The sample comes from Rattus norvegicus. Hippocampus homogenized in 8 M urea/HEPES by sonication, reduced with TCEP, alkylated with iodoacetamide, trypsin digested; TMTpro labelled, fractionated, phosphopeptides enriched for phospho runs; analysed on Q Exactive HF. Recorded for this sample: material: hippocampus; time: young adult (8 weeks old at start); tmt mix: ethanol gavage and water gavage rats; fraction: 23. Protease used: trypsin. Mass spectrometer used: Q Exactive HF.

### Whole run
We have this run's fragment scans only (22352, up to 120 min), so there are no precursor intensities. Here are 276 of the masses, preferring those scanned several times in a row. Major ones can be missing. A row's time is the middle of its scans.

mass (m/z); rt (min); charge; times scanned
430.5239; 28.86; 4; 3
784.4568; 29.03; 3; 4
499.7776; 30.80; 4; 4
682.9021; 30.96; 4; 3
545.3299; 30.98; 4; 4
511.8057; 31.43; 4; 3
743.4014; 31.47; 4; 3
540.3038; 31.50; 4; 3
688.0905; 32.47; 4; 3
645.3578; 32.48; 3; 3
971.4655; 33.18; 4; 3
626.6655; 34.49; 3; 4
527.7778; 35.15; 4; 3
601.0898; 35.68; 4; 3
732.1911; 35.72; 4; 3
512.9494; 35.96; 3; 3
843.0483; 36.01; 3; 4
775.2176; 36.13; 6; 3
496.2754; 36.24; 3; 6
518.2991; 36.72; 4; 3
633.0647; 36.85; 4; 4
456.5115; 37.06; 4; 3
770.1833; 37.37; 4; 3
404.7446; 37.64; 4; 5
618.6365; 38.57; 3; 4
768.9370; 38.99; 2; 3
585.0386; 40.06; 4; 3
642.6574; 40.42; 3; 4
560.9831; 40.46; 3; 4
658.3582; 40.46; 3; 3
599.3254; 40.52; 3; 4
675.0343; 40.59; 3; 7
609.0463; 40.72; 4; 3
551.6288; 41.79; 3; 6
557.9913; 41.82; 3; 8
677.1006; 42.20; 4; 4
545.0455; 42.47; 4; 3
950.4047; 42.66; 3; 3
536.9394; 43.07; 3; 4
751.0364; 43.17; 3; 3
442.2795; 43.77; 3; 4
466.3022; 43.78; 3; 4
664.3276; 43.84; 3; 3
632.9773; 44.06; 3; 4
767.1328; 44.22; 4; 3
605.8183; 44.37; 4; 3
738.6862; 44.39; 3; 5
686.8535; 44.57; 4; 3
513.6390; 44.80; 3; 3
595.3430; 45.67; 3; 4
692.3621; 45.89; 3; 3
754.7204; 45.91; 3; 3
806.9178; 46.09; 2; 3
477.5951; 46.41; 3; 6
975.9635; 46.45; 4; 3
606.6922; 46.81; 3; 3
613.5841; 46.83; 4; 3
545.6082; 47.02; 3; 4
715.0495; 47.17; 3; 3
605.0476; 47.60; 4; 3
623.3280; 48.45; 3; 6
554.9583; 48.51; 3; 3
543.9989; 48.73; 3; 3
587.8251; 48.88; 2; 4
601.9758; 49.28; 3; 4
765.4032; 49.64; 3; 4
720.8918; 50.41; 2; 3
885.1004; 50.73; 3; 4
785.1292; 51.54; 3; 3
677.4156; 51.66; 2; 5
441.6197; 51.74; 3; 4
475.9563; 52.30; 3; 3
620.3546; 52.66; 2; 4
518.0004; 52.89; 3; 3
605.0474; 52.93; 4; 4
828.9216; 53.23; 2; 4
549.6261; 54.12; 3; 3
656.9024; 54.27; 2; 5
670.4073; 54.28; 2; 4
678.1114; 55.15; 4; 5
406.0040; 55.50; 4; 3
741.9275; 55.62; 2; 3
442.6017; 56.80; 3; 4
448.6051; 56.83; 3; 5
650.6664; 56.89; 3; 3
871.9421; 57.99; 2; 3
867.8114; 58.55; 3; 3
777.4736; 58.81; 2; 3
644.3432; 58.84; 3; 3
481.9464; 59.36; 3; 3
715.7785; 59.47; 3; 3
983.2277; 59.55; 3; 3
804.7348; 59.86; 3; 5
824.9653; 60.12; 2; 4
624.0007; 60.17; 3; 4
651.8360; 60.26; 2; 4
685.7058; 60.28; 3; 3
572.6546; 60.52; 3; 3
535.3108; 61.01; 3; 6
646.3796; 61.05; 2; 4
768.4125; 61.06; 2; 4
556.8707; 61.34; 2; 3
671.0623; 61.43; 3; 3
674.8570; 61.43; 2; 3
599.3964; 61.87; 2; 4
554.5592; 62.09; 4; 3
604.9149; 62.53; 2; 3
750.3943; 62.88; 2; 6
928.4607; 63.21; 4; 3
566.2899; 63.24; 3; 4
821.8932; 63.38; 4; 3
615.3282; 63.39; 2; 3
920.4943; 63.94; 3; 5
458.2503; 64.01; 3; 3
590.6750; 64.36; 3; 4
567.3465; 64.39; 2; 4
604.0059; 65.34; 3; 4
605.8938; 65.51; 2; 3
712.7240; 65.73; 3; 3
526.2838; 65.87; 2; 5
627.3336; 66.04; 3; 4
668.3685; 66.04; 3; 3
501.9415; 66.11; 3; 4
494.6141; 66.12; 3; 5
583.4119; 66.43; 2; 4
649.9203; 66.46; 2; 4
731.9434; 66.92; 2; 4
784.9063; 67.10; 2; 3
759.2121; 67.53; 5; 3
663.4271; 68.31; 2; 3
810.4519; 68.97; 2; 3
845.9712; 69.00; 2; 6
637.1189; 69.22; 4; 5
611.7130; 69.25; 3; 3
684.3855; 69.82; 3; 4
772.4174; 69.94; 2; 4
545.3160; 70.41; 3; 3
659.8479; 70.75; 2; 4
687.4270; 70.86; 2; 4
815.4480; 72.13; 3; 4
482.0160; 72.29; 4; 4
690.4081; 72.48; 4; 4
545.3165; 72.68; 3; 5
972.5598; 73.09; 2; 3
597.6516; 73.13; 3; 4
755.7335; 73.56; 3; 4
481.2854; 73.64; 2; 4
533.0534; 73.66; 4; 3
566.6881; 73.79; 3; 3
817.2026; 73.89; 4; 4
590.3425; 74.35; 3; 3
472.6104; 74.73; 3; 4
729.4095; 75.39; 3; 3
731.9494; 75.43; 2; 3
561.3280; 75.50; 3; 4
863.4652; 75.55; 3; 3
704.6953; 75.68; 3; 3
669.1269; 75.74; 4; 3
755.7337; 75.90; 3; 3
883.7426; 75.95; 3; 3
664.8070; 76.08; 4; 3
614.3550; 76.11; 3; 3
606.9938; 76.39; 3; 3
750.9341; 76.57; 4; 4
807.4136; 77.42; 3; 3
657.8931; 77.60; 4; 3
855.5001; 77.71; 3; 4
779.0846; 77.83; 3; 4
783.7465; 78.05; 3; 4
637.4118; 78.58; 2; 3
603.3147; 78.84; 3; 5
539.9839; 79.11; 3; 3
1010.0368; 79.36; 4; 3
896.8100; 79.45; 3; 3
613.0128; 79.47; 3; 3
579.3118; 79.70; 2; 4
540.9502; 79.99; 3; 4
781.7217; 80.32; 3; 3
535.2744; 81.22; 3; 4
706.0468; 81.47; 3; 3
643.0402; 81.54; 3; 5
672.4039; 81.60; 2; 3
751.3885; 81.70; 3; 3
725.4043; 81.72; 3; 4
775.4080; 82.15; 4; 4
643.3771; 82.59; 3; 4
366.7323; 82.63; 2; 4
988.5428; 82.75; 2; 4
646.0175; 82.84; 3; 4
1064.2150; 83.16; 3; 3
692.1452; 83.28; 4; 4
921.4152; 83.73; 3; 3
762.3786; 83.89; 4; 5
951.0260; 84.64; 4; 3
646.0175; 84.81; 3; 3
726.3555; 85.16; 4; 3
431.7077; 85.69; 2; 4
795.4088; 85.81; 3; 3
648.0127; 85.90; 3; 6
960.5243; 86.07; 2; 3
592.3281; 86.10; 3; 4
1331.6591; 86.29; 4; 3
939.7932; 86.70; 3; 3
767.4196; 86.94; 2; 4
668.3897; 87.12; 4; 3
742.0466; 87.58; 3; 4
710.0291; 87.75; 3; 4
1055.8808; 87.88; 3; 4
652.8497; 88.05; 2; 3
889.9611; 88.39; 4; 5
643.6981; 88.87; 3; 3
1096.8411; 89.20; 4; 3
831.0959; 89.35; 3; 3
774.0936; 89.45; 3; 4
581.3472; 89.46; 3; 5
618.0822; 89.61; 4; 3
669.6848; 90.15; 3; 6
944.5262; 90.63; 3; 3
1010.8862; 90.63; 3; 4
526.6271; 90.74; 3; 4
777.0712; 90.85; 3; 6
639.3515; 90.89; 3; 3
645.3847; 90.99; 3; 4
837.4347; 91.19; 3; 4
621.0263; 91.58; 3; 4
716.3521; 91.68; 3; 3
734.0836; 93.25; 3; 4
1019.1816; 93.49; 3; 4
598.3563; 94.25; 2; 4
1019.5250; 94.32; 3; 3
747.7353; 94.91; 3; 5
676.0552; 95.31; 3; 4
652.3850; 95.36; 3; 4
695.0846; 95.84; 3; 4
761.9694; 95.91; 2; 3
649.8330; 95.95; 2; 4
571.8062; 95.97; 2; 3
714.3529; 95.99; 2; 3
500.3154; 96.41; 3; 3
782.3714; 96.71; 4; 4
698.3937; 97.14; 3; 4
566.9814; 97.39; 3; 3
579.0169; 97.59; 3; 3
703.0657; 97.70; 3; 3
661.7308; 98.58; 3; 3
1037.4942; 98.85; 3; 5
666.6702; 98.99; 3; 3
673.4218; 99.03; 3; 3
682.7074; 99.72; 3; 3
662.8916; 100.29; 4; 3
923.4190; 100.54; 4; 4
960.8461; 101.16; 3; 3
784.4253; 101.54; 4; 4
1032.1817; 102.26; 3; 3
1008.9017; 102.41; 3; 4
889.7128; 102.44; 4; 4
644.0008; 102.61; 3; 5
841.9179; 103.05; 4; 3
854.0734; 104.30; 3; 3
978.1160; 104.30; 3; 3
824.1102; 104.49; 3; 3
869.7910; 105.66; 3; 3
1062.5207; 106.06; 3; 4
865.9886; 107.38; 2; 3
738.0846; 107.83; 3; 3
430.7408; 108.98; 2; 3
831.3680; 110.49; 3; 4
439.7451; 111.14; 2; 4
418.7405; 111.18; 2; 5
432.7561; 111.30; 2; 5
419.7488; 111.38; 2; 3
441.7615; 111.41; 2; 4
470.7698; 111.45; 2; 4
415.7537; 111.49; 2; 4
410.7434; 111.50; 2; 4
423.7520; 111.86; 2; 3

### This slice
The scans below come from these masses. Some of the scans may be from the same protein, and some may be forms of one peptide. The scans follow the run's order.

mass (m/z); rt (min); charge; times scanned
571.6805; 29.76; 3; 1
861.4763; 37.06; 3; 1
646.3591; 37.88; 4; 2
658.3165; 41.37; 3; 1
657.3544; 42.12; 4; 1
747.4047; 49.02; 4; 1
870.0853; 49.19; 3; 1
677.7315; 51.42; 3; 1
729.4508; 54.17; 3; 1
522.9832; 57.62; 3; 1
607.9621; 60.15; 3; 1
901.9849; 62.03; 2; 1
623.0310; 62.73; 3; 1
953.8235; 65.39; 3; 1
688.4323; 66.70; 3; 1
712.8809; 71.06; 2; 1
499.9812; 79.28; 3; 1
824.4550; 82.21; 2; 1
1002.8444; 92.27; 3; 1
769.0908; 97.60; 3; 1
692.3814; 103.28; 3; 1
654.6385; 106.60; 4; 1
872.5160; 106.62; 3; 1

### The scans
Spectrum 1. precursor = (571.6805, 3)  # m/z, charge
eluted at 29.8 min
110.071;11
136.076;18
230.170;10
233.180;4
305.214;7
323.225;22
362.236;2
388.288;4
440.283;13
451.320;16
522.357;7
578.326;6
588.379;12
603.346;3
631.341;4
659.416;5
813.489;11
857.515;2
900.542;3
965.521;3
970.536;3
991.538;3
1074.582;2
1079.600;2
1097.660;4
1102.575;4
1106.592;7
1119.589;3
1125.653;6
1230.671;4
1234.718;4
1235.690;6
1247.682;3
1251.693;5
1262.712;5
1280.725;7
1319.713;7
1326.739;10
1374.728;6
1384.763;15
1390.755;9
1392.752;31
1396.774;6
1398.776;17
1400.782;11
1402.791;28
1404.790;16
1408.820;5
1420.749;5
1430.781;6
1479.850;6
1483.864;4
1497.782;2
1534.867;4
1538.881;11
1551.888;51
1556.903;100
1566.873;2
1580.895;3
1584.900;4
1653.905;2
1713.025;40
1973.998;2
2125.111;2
Proposed sequence: no reliable match

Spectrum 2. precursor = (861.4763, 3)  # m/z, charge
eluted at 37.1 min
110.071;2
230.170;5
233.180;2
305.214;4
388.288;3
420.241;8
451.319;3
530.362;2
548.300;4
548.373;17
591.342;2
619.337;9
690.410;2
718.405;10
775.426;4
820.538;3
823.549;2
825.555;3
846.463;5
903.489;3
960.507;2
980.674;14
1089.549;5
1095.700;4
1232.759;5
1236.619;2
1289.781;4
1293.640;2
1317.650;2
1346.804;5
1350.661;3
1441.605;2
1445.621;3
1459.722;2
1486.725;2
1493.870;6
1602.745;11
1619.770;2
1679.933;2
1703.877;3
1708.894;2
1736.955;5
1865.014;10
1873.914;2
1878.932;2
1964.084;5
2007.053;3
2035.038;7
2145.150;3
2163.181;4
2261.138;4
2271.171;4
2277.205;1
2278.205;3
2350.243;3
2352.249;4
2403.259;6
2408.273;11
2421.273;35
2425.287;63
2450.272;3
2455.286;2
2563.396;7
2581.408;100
Proposed sequence: [TMTpro]-DQAVGAGGEFGGHDK[TMTpro]PK[TMTpro] (99%)
Peak annotations: 548.373 y2; 980.674 y3; 1602.745 b14; 718.405 b4; 1865.014 y13; 619.337 b3; 420.241 b1; 2035.038 b15; 1493.870 y8; 1964.084 y14; 1089.549 b9; 1346.804 y7; 1736.955 y11; 846.463 b6; 1232.759 y5; 775.426 b5; 548.300 b2; 1289.781 y6; 2163.181 y16; 1095.700 y4; 305.214 cleaved tag; 903.489 b7; 2145.150 y16-H2O; 2007.053 a15; 451.319 y1; 1350.661 b12; 530.362 y2-H2O; 1236.619 b10; 1679.933 y10; 1293.640 b11; 690.410 a4; 110.071 imm H; 960.507 b8; 591.342 a3

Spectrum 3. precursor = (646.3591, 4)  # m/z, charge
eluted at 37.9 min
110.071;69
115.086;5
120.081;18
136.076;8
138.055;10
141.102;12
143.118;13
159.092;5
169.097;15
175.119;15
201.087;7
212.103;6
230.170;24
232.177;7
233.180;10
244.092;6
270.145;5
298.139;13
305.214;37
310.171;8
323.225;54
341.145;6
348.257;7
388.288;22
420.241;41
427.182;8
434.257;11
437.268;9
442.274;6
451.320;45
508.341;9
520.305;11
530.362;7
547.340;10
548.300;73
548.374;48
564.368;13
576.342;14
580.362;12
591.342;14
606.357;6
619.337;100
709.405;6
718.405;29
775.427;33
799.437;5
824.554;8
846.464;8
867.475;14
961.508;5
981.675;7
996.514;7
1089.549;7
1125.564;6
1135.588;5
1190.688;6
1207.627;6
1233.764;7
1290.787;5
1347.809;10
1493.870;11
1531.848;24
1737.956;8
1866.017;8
Same neutral mass as scan 2, in a different charge state. Recurring here: that scan's b3, b4, b5, b6, b9, y1, y2 and y8.
Proposed sequence: [TMTpro]-DQAVGAGGEFGGHDK[TMTpro]PK[TMTpro] (99%)
Peak annotations: 619.337 b3; 548.300 b2; 110.071 imm H; 548.374 y2; 451.320 y1; 420.241 b1; 305.214 cleaved tag; 775.427 b5; 718.405 b4; 120.081 imm F; 591.342 a3; 520.305 a2; 1493.870 y8; 846.464 b6; 1089.549 b9; 530.362 y2-H2O; 244.092 GGE internal

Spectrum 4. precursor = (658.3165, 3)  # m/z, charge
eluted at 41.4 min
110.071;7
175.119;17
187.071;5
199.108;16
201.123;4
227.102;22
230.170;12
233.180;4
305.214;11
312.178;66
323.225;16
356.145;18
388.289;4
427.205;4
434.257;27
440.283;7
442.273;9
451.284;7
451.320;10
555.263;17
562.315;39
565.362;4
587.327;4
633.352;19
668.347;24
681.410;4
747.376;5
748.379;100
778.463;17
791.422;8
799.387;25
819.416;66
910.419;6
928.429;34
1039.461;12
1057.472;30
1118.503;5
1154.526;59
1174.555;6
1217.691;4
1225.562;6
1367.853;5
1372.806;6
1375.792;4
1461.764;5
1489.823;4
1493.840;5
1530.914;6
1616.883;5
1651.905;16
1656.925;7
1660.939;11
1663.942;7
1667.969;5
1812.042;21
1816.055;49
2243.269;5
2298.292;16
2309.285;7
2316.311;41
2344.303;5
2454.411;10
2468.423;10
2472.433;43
Proposed sequence: [TMTpro]-EQADAPEEMLQDHR (99%)
Peak annotations: 748.379 b4; 819.416 b5; 312.178 y2; 1154.526 y9; 562.315 b2; 928.429 y7; 1057.472 y8; 434.257 b1; 799.387 y6; 668.347 y5; 227.102 PE internal; 633.352 b3; 356.145 PEE internal; 175.119 y1; 555.263 y4; 199.108 PE-CO internal; 1039.461 y8-H2O; 305.214 cleaved tag; 791.422 a5; 110.071 imm H; 1225.562 y10; 1174.555 b8; 910.419 y7-H2O; 187.071 AD internal; 427.205 y3

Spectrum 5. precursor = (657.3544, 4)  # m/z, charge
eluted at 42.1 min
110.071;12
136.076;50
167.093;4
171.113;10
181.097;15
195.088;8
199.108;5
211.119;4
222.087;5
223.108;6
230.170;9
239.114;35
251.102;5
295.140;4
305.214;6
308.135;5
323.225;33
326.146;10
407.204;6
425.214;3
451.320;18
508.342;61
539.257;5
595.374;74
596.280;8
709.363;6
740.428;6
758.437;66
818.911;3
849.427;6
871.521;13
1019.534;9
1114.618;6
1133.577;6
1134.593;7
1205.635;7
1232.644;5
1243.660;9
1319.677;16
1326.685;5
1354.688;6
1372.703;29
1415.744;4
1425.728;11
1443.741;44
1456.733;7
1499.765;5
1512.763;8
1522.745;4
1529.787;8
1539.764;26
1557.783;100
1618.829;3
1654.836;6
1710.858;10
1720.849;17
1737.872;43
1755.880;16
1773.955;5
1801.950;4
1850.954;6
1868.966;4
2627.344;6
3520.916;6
Proposed sequence: [TMTpro]-THSVNGITEEANPTIYSGK[TMTpro] (99%)
Peak annotations: 1557.783 b12; 595.374 y3; 758.437 y4; 508.342 y2; 136.076 imm Y; 1443.741 b11; 1737.872 b14-H2O; 1372.703 b10; 1539.764 b12-H2O; 451.320 y1; 1755.880 b14; 181.097 PT-H2O internal; 871.521 y5; 110.071 imm H; 1425.728 b11-H2O; 171.113 GI internal; 1243.660 b9; 1529.787 a12; 1354.688 b10-H2O; 305.214 cleaved tag; 1654.836 b13; 223.108 YS-CO internal; 740.428 y4-H2O; 1114.618 b8; 1850.954 b15-H2O; 251.102 YS internal; 199.108 PT internal; 1868.966 b15; 1415.744 a11; 818.911 b13-H2O^2

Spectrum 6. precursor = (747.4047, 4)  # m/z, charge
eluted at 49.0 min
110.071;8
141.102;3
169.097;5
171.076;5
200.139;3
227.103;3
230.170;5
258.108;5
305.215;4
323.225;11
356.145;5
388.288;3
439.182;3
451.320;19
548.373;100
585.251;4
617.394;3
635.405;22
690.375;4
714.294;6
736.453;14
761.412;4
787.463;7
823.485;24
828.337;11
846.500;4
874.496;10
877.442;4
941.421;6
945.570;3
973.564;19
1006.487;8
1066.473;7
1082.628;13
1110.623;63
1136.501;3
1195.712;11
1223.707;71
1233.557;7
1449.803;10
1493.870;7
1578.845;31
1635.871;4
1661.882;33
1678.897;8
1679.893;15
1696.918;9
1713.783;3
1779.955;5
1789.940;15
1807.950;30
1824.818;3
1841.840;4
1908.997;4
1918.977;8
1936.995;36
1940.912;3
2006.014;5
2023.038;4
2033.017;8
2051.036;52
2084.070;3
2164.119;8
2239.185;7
Proposed sequence: [TMTpro]-PGSSQLVHIPEETQENISTSPK[TMTpro] (99%)
Peak annotations: 548.373 y2; 1223.707 b9; 1110.623 b8; 2051.036 b16; 1936.995 b15; 1661.882 b13-H2O; 1578.845 b12; 1807.950 b14; 823.485 y5; 635.405 y3; 973.564 b7; 451.320 y1; 1679.893 b13; 1789.940 b14-H2O; 736.453 y4; 1082.628 a8; 1195.712 a9; 1449.803 b11; 874.496 b6; 110.071 imm H; 2164.119 b17; 2033.017 b16-H2O; 1918.977 b15-H2O; 714.294 PEETQE internal; 1779.955 a14; 258.108 QE internal; 356.145 PEE internal; 305.215 cleaved tag; 846.500 a6; 1908.997 a15; 2023.038 a16; 761.412 b5; 585.251 PEETQ internal; 617.394 y3-H2O; 945.570 a7; 227.103 PE internal

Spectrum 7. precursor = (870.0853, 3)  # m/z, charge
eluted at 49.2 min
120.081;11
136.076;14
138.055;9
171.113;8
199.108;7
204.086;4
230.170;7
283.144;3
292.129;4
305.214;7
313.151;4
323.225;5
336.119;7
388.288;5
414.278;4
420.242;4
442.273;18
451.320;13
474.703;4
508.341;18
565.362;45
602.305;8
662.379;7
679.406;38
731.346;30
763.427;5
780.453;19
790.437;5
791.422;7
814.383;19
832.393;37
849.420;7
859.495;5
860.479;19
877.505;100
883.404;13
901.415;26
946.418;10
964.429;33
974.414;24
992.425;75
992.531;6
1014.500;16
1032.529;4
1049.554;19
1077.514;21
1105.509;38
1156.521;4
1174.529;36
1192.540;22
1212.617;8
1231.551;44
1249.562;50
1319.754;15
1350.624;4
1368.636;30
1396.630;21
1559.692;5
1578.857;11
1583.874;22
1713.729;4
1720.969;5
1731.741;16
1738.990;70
Proposed sequence: [TMTpro]-HC[Carbamidomethyl]ETC[Carbamidomethyl]ISGFYGDPTNGGK[TMTpro] (99%)
Peak annotations: 877.505 y6; 992.425 b5; 1249.562 b8; 565.362 y3; 1231.551 b8-H2O; 1105.509 b6; 679.406 y4; 832.393 b4; 1174.529 b7-H2O; 964.429 a5; 731.346 b3; 1368.636 a9; 974.414 b5-H2O; 1192.540 b7; 1077.514 a6; 1396.630 b9; 1049.554 y8; 860.479 y6-NH3; 814.383 b4-H2O; 780.453 y5; 508.341 y2; 442.273 b1; 1731.741 b12; 136.076 imm Y; 451.320 y1; 120.081 imm F; 602.305 b2; 171.113 PT-CO internal; 1212.617 y9; 305.214 cleaved tag; 199.108 PT internal; 662.379 y4-NH3; 336.119 YGD internal; 992.531 y7; 763.427 y5-NH3; 1559.692 b10; 859.495 y6-H2O; 414.278 a1; 313.151 PTN internal; 1032.529 y8-NH3; 292.129 SGF internal; 1713.729 b12-H2O

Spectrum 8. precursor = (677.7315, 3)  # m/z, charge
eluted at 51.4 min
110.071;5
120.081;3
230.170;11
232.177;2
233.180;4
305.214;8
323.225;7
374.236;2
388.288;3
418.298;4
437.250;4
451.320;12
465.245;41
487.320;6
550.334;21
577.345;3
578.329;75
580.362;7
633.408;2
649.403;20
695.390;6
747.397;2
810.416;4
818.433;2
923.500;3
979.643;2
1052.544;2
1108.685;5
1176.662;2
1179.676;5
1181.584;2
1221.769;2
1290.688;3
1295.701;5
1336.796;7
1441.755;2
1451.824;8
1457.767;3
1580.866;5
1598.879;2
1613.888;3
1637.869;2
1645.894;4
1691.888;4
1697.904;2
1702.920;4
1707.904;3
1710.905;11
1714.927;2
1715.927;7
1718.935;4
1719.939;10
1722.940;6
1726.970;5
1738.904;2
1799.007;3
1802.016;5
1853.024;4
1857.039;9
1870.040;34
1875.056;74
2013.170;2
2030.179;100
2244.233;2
Proposed sequence: [TMTpro]-LK[TMTpro]EELDDEK[TMTpro] (90%)
Peak annotations: 451.320 y1; 305.214 cleaved tag; 1451.824 b7; 580.362 y2; 1336.796 b6; 695.390 y3; 1108.685 b4; 1580.866 b8; 418.298 b1; 810.416 y4; 923.500 y5; 1613.888 y8; 1181.584 y7; 1052.544 y6; 1221.769 b5; 979.643 b3

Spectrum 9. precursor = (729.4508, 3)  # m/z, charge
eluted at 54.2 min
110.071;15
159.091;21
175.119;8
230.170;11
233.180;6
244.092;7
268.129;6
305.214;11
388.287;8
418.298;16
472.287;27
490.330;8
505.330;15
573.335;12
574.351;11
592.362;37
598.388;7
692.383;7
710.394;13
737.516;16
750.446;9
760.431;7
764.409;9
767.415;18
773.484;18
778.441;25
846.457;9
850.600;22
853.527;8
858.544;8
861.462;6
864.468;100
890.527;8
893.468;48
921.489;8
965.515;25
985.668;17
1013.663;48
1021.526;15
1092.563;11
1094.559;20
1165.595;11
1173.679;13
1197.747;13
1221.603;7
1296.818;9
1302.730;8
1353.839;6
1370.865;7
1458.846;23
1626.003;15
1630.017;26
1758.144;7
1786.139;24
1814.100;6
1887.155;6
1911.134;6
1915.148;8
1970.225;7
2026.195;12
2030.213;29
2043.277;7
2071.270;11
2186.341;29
Proposed sequence: [TMTpro]-K[TMTpro]LYPSVGK[TMTpro]PSTP (99%)
Peak annotations: 1013.663 b3; 2186.341 precursor; 1786.139 b8; 850.600 b2; 985.668 a3; 737.516 b1; 1173.679 y9; 1197.747 b5; 2071.270 b11; 305.214 cleaved tag; 1296.818 b6; 890.527 y6; 1758.144 a8; 1970.225 b10; 2043.277 a11; 1353.839 b7
Apparently also in the isolation window: [TMTpro]-LSSWDQAETPGHTPSLR [z=3] - 175.119 y1; 472.287 y4; 505.330 b2; 573.335 y5; 592.362 b3; 710.394 y6; 767.415 y7; 778.441 b4; 864.468 y8; 893.468 b5; 965.515 y9; 1021.526 b6; 1092.563 b7; 1094.559 y10; 1165.595 y11; 1221.603 b8

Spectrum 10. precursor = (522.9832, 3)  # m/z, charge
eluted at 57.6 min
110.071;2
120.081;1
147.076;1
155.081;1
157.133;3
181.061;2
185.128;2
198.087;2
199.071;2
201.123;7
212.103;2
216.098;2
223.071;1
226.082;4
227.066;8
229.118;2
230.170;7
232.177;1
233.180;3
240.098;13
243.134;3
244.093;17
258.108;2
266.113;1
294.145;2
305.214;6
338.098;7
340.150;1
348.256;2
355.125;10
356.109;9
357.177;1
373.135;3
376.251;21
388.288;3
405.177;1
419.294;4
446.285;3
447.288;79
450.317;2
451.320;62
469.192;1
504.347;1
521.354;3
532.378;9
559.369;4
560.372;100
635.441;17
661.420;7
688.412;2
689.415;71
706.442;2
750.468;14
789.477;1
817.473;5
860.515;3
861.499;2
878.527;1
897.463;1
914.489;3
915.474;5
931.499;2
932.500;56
Proposed sequence: [TMTpro]-AALEQDLAK[TMTpro] (99%)
Peak annotations: 560.372 b3; 447.288 b2; 689.415 b4; 451.320 y1; 932.500 b6; 376.251 b1; 244.093 QD internal; 635.441 y3; 750.468 y4; 240.098 EQ-H2O internal; 355.125 EQD-H2O internal; 532.378 a3; 201.123 DL-CO internal; 661.420 a4; 305.214 cleaved tag; 915.474 b6-NH3; 817.473 b5; 419.294 a2; 373.135 EQD internal; 243.134 LE internal; 157.133 AL-CO internal; 860.515 y5-H2O; 914.489 b6-H2O; 258.108 EQ internal; 348.256 a1; 216.098 QD-CO internal; 229.118 DL internal; 185.128 AL internal; 861.499 y5-NH3; 878.527 y5; 357.177 QDL internal; 789.477 a5; 504.347 y2-H2O

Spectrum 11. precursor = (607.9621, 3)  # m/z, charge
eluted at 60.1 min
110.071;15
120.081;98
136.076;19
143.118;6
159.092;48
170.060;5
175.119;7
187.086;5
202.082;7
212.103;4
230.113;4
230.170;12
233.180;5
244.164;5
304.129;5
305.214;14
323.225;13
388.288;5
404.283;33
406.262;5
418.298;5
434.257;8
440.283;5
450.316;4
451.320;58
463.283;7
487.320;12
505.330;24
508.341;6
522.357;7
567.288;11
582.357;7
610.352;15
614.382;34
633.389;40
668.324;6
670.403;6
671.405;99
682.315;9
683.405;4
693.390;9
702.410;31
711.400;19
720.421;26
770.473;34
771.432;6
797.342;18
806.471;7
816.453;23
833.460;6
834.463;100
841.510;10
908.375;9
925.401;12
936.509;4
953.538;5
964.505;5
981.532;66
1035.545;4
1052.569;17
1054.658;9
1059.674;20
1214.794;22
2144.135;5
Proposed sequence: [TMTpro]-TGFTWQDDYTQR (99%)
Peak annotations: 120.081 imm F; 159.092 imm W; 711.400 b4; 136.076 imm Y; 797.342 y6; 610.352 b3; 305.214 cleaved tag; 925.401 y7; 567.288 y4; 908.375 y7-NH3; 693.390 b4-H2O; 682.315 y5; 463.283 b2; 582.357 a3; 175.119 y1; 406.262 b1; 683.405 a4

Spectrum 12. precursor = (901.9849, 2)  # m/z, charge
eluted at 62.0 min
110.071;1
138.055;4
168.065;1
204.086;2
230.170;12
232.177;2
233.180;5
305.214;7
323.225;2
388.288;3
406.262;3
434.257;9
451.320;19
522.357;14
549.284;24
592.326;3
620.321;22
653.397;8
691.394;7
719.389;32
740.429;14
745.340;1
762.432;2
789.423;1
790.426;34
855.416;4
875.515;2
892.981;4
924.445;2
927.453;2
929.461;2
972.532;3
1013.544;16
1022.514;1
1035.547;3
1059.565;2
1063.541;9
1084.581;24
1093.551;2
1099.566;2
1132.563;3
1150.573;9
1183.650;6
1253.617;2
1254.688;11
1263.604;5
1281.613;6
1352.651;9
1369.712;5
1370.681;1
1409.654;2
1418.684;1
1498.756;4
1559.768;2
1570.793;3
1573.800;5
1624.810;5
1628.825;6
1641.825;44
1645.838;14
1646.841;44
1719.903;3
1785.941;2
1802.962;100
Proposed sequence: [TMTpro]-EDAVALC[Carbamidomethyl]SMAK[TMTpro] (99%)
Peak annotations: 1802.962 precursor; 790.426 b5; 719.389 b4; 549.284 b2; 1084.581 y7; 620.321 b3; 451.320 y1; 1013.544 y6; 740.429 y4; 522.357 y2; 1254.688 y9; 434.257 b1; 1063.541 b7; 1150.573 b8; 1352.651 b10; 653.397 y3; 305.214 cleaved tag; 691.394 a4; 1281.613 b9; 1183.650 y8; 1369.712 y10; 1263.604 b9-H2O; 892.981 precursor-H2O^2; 1035.547 a7; 1132.563 b8-H2O; 592.326 y8^2; 406.262 a1; 1253.617 a9; 762.432 a5

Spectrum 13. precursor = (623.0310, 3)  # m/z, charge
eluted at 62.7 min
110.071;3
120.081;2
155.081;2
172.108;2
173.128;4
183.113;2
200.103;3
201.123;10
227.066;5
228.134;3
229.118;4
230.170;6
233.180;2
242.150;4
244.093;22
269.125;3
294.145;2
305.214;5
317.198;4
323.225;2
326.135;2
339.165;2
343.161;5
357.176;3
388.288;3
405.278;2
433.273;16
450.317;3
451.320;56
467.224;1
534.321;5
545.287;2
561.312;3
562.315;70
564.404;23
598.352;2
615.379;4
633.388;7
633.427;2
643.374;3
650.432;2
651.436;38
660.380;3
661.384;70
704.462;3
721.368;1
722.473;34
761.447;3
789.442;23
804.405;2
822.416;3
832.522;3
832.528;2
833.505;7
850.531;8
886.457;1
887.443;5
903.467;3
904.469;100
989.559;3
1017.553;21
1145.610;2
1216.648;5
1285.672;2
Proposed sequence: [TMTpro]-QEVQDLQASLK[TMTpro] (99%)
Peak annotations: 904.469 b5; 661.384 b3; 562.315 b2; 451.320 y1; 651.436 y3; 722.473 y4; 789.442 b4; 564.404 y2; 244.093 QD internal; 1017.553 b6; 433.273 b1; 201.123 SL internal; 850.531 y5; 833.505 y5-NH3; 633.388 a3; 343.161 VQD internal; 305.214 cleaved tag; 887.443 b5-NH3; 1216.648 b8; 534.321 a2; 229.118 EV internal; 173.128 SL-CO internal; 242.150 LQ internal; 832.522 y5-H2O; 200.103 QA internal; 357.176 EVQ internal; 704.462 y4-H2O; 989.559 a6; 228.134 VQ internal; 761.447 a4; 643.374 b3-H2O; 172.108 QA-CO internal; 183.113 SL-H2O internal; 633.427 y3-H2O; 339.165 EVQ-H2O internal; 545.287 b2-NH3; 1145.610 b7; 1285.672 b9-H2O; 405.278 a1; 886.457 b5-H2O

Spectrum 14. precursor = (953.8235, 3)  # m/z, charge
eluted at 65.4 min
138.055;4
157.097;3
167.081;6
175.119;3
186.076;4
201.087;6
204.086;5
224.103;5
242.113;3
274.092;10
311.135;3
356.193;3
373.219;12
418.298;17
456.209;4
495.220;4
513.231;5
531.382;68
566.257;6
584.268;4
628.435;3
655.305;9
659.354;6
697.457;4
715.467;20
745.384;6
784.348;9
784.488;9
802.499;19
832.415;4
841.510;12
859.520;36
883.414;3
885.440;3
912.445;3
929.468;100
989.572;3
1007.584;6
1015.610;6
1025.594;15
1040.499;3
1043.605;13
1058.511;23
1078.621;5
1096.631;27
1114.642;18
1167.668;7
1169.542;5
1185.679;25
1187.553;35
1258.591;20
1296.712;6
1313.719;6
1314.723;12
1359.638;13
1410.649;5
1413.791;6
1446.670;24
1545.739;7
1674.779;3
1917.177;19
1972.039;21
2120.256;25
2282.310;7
Proposed sequence: [TMTpro]-LLPSSGPSAAEVSTAEEPSSPSTPTR (99%)
Peak annotations: 929.468 y9; 531.382 b2; 859.520 b6; 1187.553 y11; 1096.631 b9-H2O; 1185.679 b10; 1446.670 y14; 1058.511 y10; 1258.591 y12; 715.467 b4; 802.499 b5; 1114.642 b9; 418.298 b1; 1025.594 b8-H2O; 1359.638 y13; 1043.605 b8; 841.510 b6-H2O; 1314.723 b11; 373.219 y3; 784.488 b5-H2O; 1167.668 b10-H2O; 1545.739 y15; 201.087 AE internal; 745.384 y7; 1296.712 b11-H2O; 1413.791 b12; 1015.610 a8; 224.103 SGP-H2O internal; 1169.542 y11-H2O; 513.231 PSSGPS internal; 456.209 PSAAE internal; 697.457 b4-H2O; 832.415 y8; 1040.499 y10-H2O; 1674.779 y16; 175.119 y1; 242.113 SGP internal; 912.445 y9-NH3; 628.435 b3; 356.193 y3-NH3

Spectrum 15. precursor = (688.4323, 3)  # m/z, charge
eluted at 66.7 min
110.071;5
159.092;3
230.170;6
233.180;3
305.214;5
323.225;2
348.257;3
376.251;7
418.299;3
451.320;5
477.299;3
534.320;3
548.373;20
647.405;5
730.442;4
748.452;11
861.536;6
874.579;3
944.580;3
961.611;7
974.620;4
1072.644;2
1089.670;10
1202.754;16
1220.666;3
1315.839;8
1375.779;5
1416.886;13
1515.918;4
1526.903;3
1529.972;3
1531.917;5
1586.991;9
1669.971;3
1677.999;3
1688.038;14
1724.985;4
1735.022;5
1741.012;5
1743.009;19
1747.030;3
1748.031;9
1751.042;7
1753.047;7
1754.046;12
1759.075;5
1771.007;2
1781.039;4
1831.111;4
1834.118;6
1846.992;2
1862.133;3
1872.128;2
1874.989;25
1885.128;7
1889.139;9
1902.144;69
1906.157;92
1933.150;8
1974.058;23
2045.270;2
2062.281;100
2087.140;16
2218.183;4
Proposed sequence: [TMTpro]-ATGLTILQSGIRPK[TMTpro] (99%)
Peak annotations: 548.373 y2; 1202.754 y8; 1688.038 y13; 1416.886 y10; 748.452 b5; 1089.670 y7; 1586.991 y12; 1315.839 y9; 961.611 y6; 376.251 b1; 861.536 b6; 451.320 y1; 305.214 cleaved tag; 647.405 b4; 1515.918 b12; 730.442 b5-H2O; 974.620 b7; 944.580 y6-NH3; 874.579 y5; 1529.972 y11; 477.299 b2; 534.320 b3; 348.257 a1; 1072.644 y7-NH3

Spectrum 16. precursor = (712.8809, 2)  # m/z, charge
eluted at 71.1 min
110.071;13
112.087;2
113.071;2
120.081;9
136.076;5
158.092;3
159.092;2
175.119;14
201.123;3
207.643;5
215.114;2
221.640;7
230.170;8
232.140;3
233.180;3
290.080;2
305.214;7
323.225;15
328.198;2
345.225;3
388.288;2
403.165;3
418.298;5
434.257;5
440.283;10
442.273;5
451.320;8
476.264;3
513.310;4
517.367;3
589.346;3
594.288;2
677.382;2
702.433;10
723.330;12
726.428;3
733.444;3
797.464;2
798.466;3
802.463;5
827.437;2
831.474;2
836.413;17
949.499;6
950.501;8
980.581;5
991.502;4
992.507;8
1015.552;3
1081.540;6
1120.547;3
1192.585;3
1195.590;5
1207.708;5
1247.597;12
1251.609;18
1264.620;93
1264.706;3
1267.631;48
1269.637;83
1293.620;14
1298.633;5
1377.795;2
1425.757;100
Proposed sequence: [TMTpro]-EC[Carbamidomethyl]ELLMLGR (90%)
Peak annotations: 836.413 b4; 175.119 y1; 723.330 b3; 702.433 y6; 305.214 cleaved tag; 949.499 b5; 434.257 b1; 991.502 y8; 158.092 y1-NH3; 589.346 y5; 476.264 y4; 345.225 y3; 232.140 y2; 215.114 y2-NH3; 594.288 b2; 831.474 y7; 328.198 y3-NH3; 112.087 imm R-NH3

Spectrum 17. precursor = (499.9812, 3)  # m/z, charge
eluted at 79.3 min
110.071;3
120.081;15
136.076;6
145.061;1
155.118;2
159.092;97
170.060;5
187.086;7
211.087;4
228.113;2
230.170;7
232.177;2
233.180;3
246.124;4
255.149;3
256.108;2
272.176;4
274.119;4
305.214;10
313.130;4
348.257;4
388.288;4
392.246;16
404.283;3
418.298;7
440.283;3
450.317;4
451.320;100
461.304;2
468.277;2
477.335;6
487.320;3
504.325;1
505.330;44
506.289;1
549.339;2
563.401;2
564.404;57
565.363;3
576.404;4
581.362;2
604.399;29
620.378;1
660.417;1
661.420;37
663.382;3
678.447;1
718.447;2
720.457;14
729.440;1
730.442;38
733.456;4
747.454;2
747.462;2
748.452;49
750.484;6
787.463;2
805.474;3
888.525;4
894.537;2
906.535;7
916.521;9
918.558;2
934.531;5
Proposed sequence: [TMTpro]-SLVGSWLK[TMTpro] (99%)
Peak annotations: 451.320 y1; 159.092 imm W; 564.404 y2; 748.452 b5; 505.330 b2; 730.442 b5-H2O; 661.420 b4; 604.399 b3; 392.246 b1; 720.457 a5; 305.214 cleaved tag; 916.521 b6-H2O; 906.535 a6; 750.484 y3; 477.335 a2; 934.531 b6; 576.404 a3; 733.456 y3-NH3; 246.124 SW-CO internal; 274.119 SW internal; 487.320 b2-H2O; 894.537 y5; 256.108 SW-H2O internal; 145.061 GS internal

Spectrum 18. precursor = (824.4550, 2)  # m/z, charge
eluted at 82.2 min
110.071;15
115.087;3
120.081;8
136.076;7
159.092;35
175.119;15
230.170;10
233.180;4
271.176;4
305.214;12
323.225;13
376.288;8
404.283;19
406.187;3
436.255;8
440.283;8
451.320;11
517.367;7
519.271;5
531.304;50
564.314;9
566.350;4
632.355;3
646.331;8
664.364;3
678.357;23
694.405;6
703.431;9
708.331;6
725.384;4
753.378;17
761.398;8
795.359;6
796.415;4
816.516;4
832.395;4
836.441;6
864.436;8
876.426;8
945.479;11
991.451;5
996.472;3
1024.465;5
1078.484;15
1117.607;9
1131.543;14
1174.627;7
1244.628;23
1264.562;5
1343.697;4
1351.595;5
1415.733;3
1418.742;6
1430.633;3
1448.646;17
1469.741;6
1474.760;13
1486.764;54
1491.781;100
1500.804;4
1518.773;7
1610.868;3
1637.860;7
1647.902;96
Proposed sequence: [TMTpro]-VIGELGEDGWIR (99%)
Peak annotations: 1647.902 precursor; 531.304 y4; 159.092 imm W; 1244.628 y11; 404.283 b1; 175.119 y1; 1131.543 y10; 305.214 cleaved tag; 945.479 y8; 703.431 b4; 1117.607 b8; 646.331 y5; 376.288 a1; 517.367 b2; 1174.627 b9; 832.395 y7; 816.516 b5; 271.176 y2-NH3

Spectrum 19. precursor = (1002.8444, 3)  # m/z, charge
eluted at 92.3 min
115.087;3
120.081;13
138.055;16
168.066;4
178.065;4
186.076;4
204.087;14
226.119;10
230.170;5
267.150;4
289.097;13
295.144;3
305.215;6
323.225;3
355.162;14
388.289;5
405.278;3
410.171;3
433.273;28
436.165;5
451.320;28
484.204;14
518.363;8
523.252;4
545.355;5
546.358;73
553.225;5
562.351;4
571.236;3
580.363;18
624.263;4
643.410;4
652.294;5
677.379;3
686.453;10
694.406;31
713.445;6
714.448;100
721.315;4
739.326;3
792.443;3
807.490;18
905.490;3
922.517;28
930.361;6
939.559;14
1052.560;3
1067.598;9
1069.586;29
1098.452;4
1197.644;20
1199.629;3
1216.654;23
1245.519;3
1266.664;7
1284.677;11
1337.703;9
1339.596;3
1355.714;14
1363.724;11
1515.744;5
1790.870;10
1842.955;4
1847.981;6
Proposed sequence: [TMTpro]-QIPAPQEESAC[Carbamidomethyl]QFFFDLNEK[TMTpro] (99%)
Peak annotations: 714.448 b4; 546.358 b2; 694.406 y3; 1069.586 y6; 433.273 b1; 922.517 y5; 451.320 y1; 1216.654 y7; 1197.644 b8; 807.490 y4; 580.363 y2; 1355.714 b10; 939.559 b6; 355.162 PQE internal; 484.204 PQEE internal; 289.097 C[Carbamidomethyl]Q internal; 120.081 imm F; 1284.677 b9; 1363.724 y8; 1790.870 b13; 226.119 PQ internal; 686.453 a4; 1337.703 b10-H2O; 518.363 a2; 1266.664 b9-H2O; 305.215 cleaved tag; 1515.744 b11; 436.165 C[Carbamidomethyl]QF internal; 652.294 PAPQEE internal; 643.410 b3; 267.150 FF-CO internal; 523.252 FFDL internal; 562.351 y2-H2O; 1199.629 y7-NH3; 571.236 PQEES internal; 677.379 y3-NH3; 295.144 FF internal; 410.171 FFD internal; 905.490 y5-NH3; 1052.560 y6-NH3; 405.278 a1

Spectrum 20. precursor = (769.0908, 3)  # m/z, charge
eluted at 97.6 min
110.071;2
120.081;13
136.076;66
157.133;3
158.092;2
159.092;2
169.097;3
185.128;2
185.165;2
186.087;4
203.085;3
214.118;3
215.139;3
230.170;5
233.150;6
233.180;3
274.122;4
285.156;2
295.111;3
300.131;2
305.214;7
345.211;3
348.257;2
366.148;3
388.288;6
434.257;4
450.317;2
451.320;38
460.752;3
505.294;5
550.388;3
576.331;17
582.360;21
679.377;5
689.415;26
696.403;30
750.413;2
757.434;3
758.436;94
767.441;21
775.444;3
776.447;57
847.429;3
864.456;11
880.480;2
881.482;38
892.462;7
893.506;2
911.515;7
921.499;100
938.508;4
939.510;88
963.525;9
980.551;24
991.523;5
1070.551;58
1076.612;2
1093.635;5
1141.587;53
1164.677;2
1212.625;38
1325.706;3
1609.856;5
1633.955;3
Proposed sequence: [TMTpro]-EAALSYMAAIVNANMK[TMTpro] (99%)
Peak annotations: 921.499 b6-H2O; 758.436 b5-H2O; 939.510 b6; 136.076 imm Y; 1070.551 b7; 776.447 b5; 1141.587 b8; 451.320 y1; 881.482 y5; 1212.625 b9; 696.403 y3; 689.415 b4; 980.551 y6; 767.441 y4; 582.360 y2; 576.331 b3; 864.456 y5-NH3; 963.525 y6-NH3; 911.515 a6; 305.214 cleaved tag; 679.377 y3-NH3; 505.294 b2; 1609.856 b13; 1093.635 y7; 434.257 b1; 186.087 NA internal; 274.122 MAA internal; 214.118 VN internal; 203.085 MA internal; 1325.706 b10; 366.148 YMA internal; 295.111 YM internal; 157.133 AL-CO internal; 285.156 VNA internal; 1164.677 y8; 185.128 AL internal; 750.413 y4-NH3; 1076.612 y7-NH3; 158.092 NA-CO internal; 300.131 NAN internal

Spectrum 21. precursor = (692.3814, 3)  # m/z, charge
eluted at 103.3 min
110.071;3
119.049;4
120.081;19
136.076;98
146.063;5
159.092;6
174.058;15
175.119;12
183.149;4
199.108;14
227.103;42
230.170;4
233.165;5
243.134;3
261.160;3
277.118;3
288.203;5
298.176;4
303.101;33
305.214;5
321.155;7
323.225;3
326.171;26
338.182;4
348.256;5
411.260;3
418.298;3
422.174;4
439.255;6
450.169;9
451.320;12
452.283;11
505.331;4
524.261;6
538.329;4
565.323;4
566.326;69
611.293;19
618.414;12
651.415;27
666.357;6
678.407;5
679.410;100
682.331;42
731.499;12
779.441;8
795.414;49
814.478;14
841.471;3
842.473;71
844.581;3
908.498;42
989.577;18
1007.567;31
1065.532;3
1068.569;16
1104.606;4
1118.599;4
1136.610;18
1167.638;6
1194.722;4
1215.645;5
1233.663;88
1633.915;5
Proposed sequence: [TMTpro]-FNLYPEVILASWYR (99%)
Peak annotations: 679.410 b3; 136.076 imm Y; 1233.663 y10; 842.473 b4; 566.326 b2; 795.414 y6; 227.103 PE internal; 682.331 y5; 908.498 y7; 1007.567 y8; 651.415 a3; 326.171 PEV internal; 611.293 y4; 120.081 imm F; 1136.610 y9; 1068.569 b6; 814.478 a4; 199.108 PE-CO internal; 175.119 y1; 452.283 b1; 321.155 y2-NH3; 159.092 imm W; 1167.638 b7; 524.261 y3; 439.255 PEVI internal; 1215.645 y10-H2O; 305.214 cleaved tag; 338.182 y2; 538.329 a2; 1118.599 y9-H2O

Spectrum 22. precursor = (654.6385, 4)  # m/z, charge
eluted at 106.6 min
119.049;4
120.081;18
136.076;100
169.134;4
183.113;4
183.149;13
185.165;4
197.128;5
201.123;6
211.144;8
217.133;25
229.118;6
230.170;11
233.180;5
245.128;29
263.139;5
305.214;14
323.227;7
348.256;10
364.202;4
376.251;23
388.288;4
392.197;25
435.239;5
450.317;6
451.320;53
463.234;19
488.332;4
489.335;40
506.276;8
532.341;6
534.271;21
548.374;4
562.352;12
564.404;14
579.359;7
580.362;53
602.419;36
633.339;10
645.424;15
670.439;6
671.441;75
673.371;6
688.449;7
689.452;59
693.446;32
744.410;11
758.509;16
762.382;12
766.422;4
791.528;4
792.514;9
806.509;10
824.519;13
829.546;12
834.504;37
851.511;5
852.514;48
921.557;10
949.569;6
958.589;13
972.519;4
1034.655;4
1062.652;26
Proposed sequence: [TMTpro]-ALLSYPLPFFAAVEVLEK[TMTpro] (99%)
Peak annotations: 136.076 imm Y; 671.441 b4-H2O; 689.452 b4; 451.320 y1; 580.362 y2; 852.514 b5; 489.335 b2; 834.504 b5-H2O; 602.419 b3; 693.446 y3; 245.128 PF internal; 1062.652 b7; 392.197 PFF internal; 217.133 PF-CO internal; 376.251 b1; 534.271 PFFAA internal; 463.234 PFFA internal; 120.081 imm F; 305.214 cleaved tag; 183.149 PL-CO internal; 824.519 a5; 562.352 y2-H2O; 921.557 y5; 348.256 a1; 633.339 PFFAAV internal; 792.514 y4; 211.144 PL internal; 229.118 VE internal; 673.371 PLPFFA internal; 949.569 b6; 201.123 LS internal; 1034.655 a7; 183.113 LS-H2O internal

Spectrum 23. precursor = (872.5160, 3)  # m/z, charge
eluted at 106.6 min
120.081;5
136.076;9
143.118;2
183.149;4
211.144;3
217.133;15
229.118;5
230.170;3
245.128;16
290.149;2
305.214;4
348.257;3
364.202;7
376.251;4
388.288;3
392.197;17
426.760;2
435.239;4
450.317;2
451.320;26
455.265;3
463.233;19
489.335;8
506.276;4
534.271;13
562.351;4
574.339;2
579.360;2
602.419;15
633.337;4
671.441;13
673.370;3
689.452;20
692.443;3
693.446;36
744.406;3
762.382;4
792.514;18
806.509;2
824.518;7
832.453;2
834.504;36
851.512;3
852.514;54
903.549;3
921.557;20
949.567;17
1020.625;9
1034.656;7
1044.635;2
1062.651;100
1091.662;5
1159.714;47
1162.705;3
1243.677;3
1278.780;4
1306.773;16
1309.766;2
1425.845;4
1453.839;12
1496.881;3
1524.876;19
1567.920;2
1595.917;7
Same neutral mass as scan 22, at another charge and at about the same time. The peaks in common include scan 22's b4, b5, b6, b7, y1, y3, y4 and y5.
Proposed sequence: [TMTpro]-ALLSYPLPFFAAVEVLEK[TMTpro] (99%)
Peak annotations: 1062.651 b7; 852.514 b5; 1159.714 b8; 834.504 b5-H2O; 693.446 y3; 451.320 y1; 921.557 y5; 689.452 b4; 1524.876 b11; 463.233 PFFA internal; 792.514 y4; 392.197 PFF internal; 949.567 b6; 1306.773 b9; 245.128 PF internal; 217.133 PF-CO internal; 602.419 b3; 534.271 PFFAA internal; 671.441 b4-H2O; 1453.839 b10; 1020.625 y6; 136.076 imm Y; 489.335 b2; 1034.656 a7; 1595.917 b12; 824.518 a5; 1091.662 y7; 120.081 imm F; 229.118 VE internal; 305.214 cleaved tag; 562.351 y2-H2O; 1425.845 a10; 1278.780 a9; 633.337 PFFAAV internal; 376.251 b1; 183.149 PL-CO internal; 1496.881 a11; 455.265 PLPF internal; 673.370 PLPFFA internal; 1162.705 y8; 348.257 a1; 903.549 y5-H2O; 211.144 PL internal; 1567.920 a12; 1044.635 b7-H2O; 1309.766 y9; 290.149 FAA internal

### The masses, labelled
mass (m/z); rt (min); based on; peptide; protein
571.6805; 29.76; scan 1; unknown; -
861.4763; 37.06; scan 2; [TMTpro]-DQAVGAGGEFGGHDK[TMTpro]PK[TMTpro]; Slc32a1
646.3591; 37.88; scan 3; [TMTpro]-DQAVGAGGEFGGHDK[TMTpro]PK[TMTpro]; Slc32a1
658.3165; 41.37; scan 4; [TMTpro]-EQADAPEEMLQDHR; Ptprn2
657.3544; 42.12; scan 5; [TMTpro]-THSVNGITEEANPTIYSGK[TMTpro]; Csde1
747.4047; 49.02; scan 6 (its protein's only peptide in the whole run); [TMTpro]-PGSSQLVHIPEETQENISTSPK[TMTpro]; Plppr4 (rests on one peptide)
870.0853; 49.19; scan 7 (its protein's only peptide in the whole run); [TMTpro]-HC[Carbamidomethyl]ETC[Carbamidomethyl]ISGFYGDPTNGGK[TMTpro]; Atrn (rests on one peptide)
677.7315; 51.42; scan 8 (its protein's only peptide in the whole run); [TMTpro]-LK[TMTpro]EELDDEK[TMTpro]; Trip11 (rests on one peptide)
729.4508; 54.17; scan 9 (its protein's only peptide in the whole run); [TMTpro]-K[TMTpro]LYPSVGK[TMTpro]PSTP; Mtfp1 (rests on one peptide)
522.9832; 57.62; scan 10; [TMTpro]-AALEQDLAK[TMTpro]; Eea1
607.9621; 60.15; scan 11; [TMTpro]-TGFTWQDDYTQR; Ptprn2
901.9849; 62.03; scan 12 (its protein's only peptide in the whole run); [TMTpro]-EDAVALC[Carbamidomethyl]SMAK[TMTpro]; Acad8 (rests on one peptide)
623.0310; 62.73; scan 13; [TMTpro]-QEVQDLQASLK[TMTpro]; Eea1
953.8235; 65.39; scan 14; [TMTpro]-LLPSSGPSAAEVSTAEEPSSPSTPTR; Zzef1
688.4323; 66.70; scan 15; [TMTpro]-ATGLTILQSGIRPK[TMTpro]; Ptprn2
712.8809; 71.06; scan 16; [TMTpro]-EC[Carbamidomethyl]ELLMLGR; Zzef1
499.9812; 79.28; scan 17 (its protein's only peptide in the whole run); [TMTpro]-SLVGSWLK[TMTpro]; Uncharacterized protein KIAA0930 homolog (Q4G008) (rests on one peptide)
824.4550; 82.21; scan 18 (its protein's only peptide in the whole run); [TMTpro]-VIGELGEDGWIR; Herc2 (rests on one peptide)
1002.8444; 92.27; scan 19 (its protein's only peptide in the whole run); [TMTpro]-QIPAPQEESAC[Carbamidomethyl]QFFFDLNEK[TMTpro]; Cwf19l1 (rests on one peptide)
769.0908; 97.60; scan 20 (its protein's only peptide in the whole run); [TMTpro]-EAALSYMAAIVNANMK[TMTpro]; Ube4b (rests on one peptide)
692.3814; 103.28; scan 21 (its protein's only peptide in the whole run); [TMTpro]-FNLYPEVILASWYR; Dpy19l1 (rests on one peptide)
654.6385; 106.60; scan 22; [TMTpro]-ALLSYPLPFFAAVEVLEK[TMTpro]; Slc32a1
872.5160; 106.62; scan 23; [TMTpro]-ALLSYPLPFFAAVEVLEK[TMTpro]; Slc32a1

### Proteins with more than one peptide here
- Scans 2, 3, 22 and 23: 2 peptides of Vesicular inhibitory amino acid transporter (Slc32a1, O35458). These scans cover residues 99-115 and 390-407 of its 525 residues.
- Scans 4, 11 and 15: 3 peptides of Receptor-type tyrosine-protein phosphatase N2 (Ptprn2, Q63475). These scans cover residues 91-102, 354-367 and 573-586 of its 1004 residues.
- Scans 10 and 13: 2 peptides of Early endosome antigen 1 (Eea1, A0A8I6AIN6). These scans cover residues 237-247 and 1232-1240 of its 1558 residues.
- Scans 14 and 16: 2 peptides of Zinc finger ZZ-type and EF-hand domain containing 1 (Zzef1, D3ZG78). These scans cover residues 943-951 and 1497-1522 of its 2965 residues.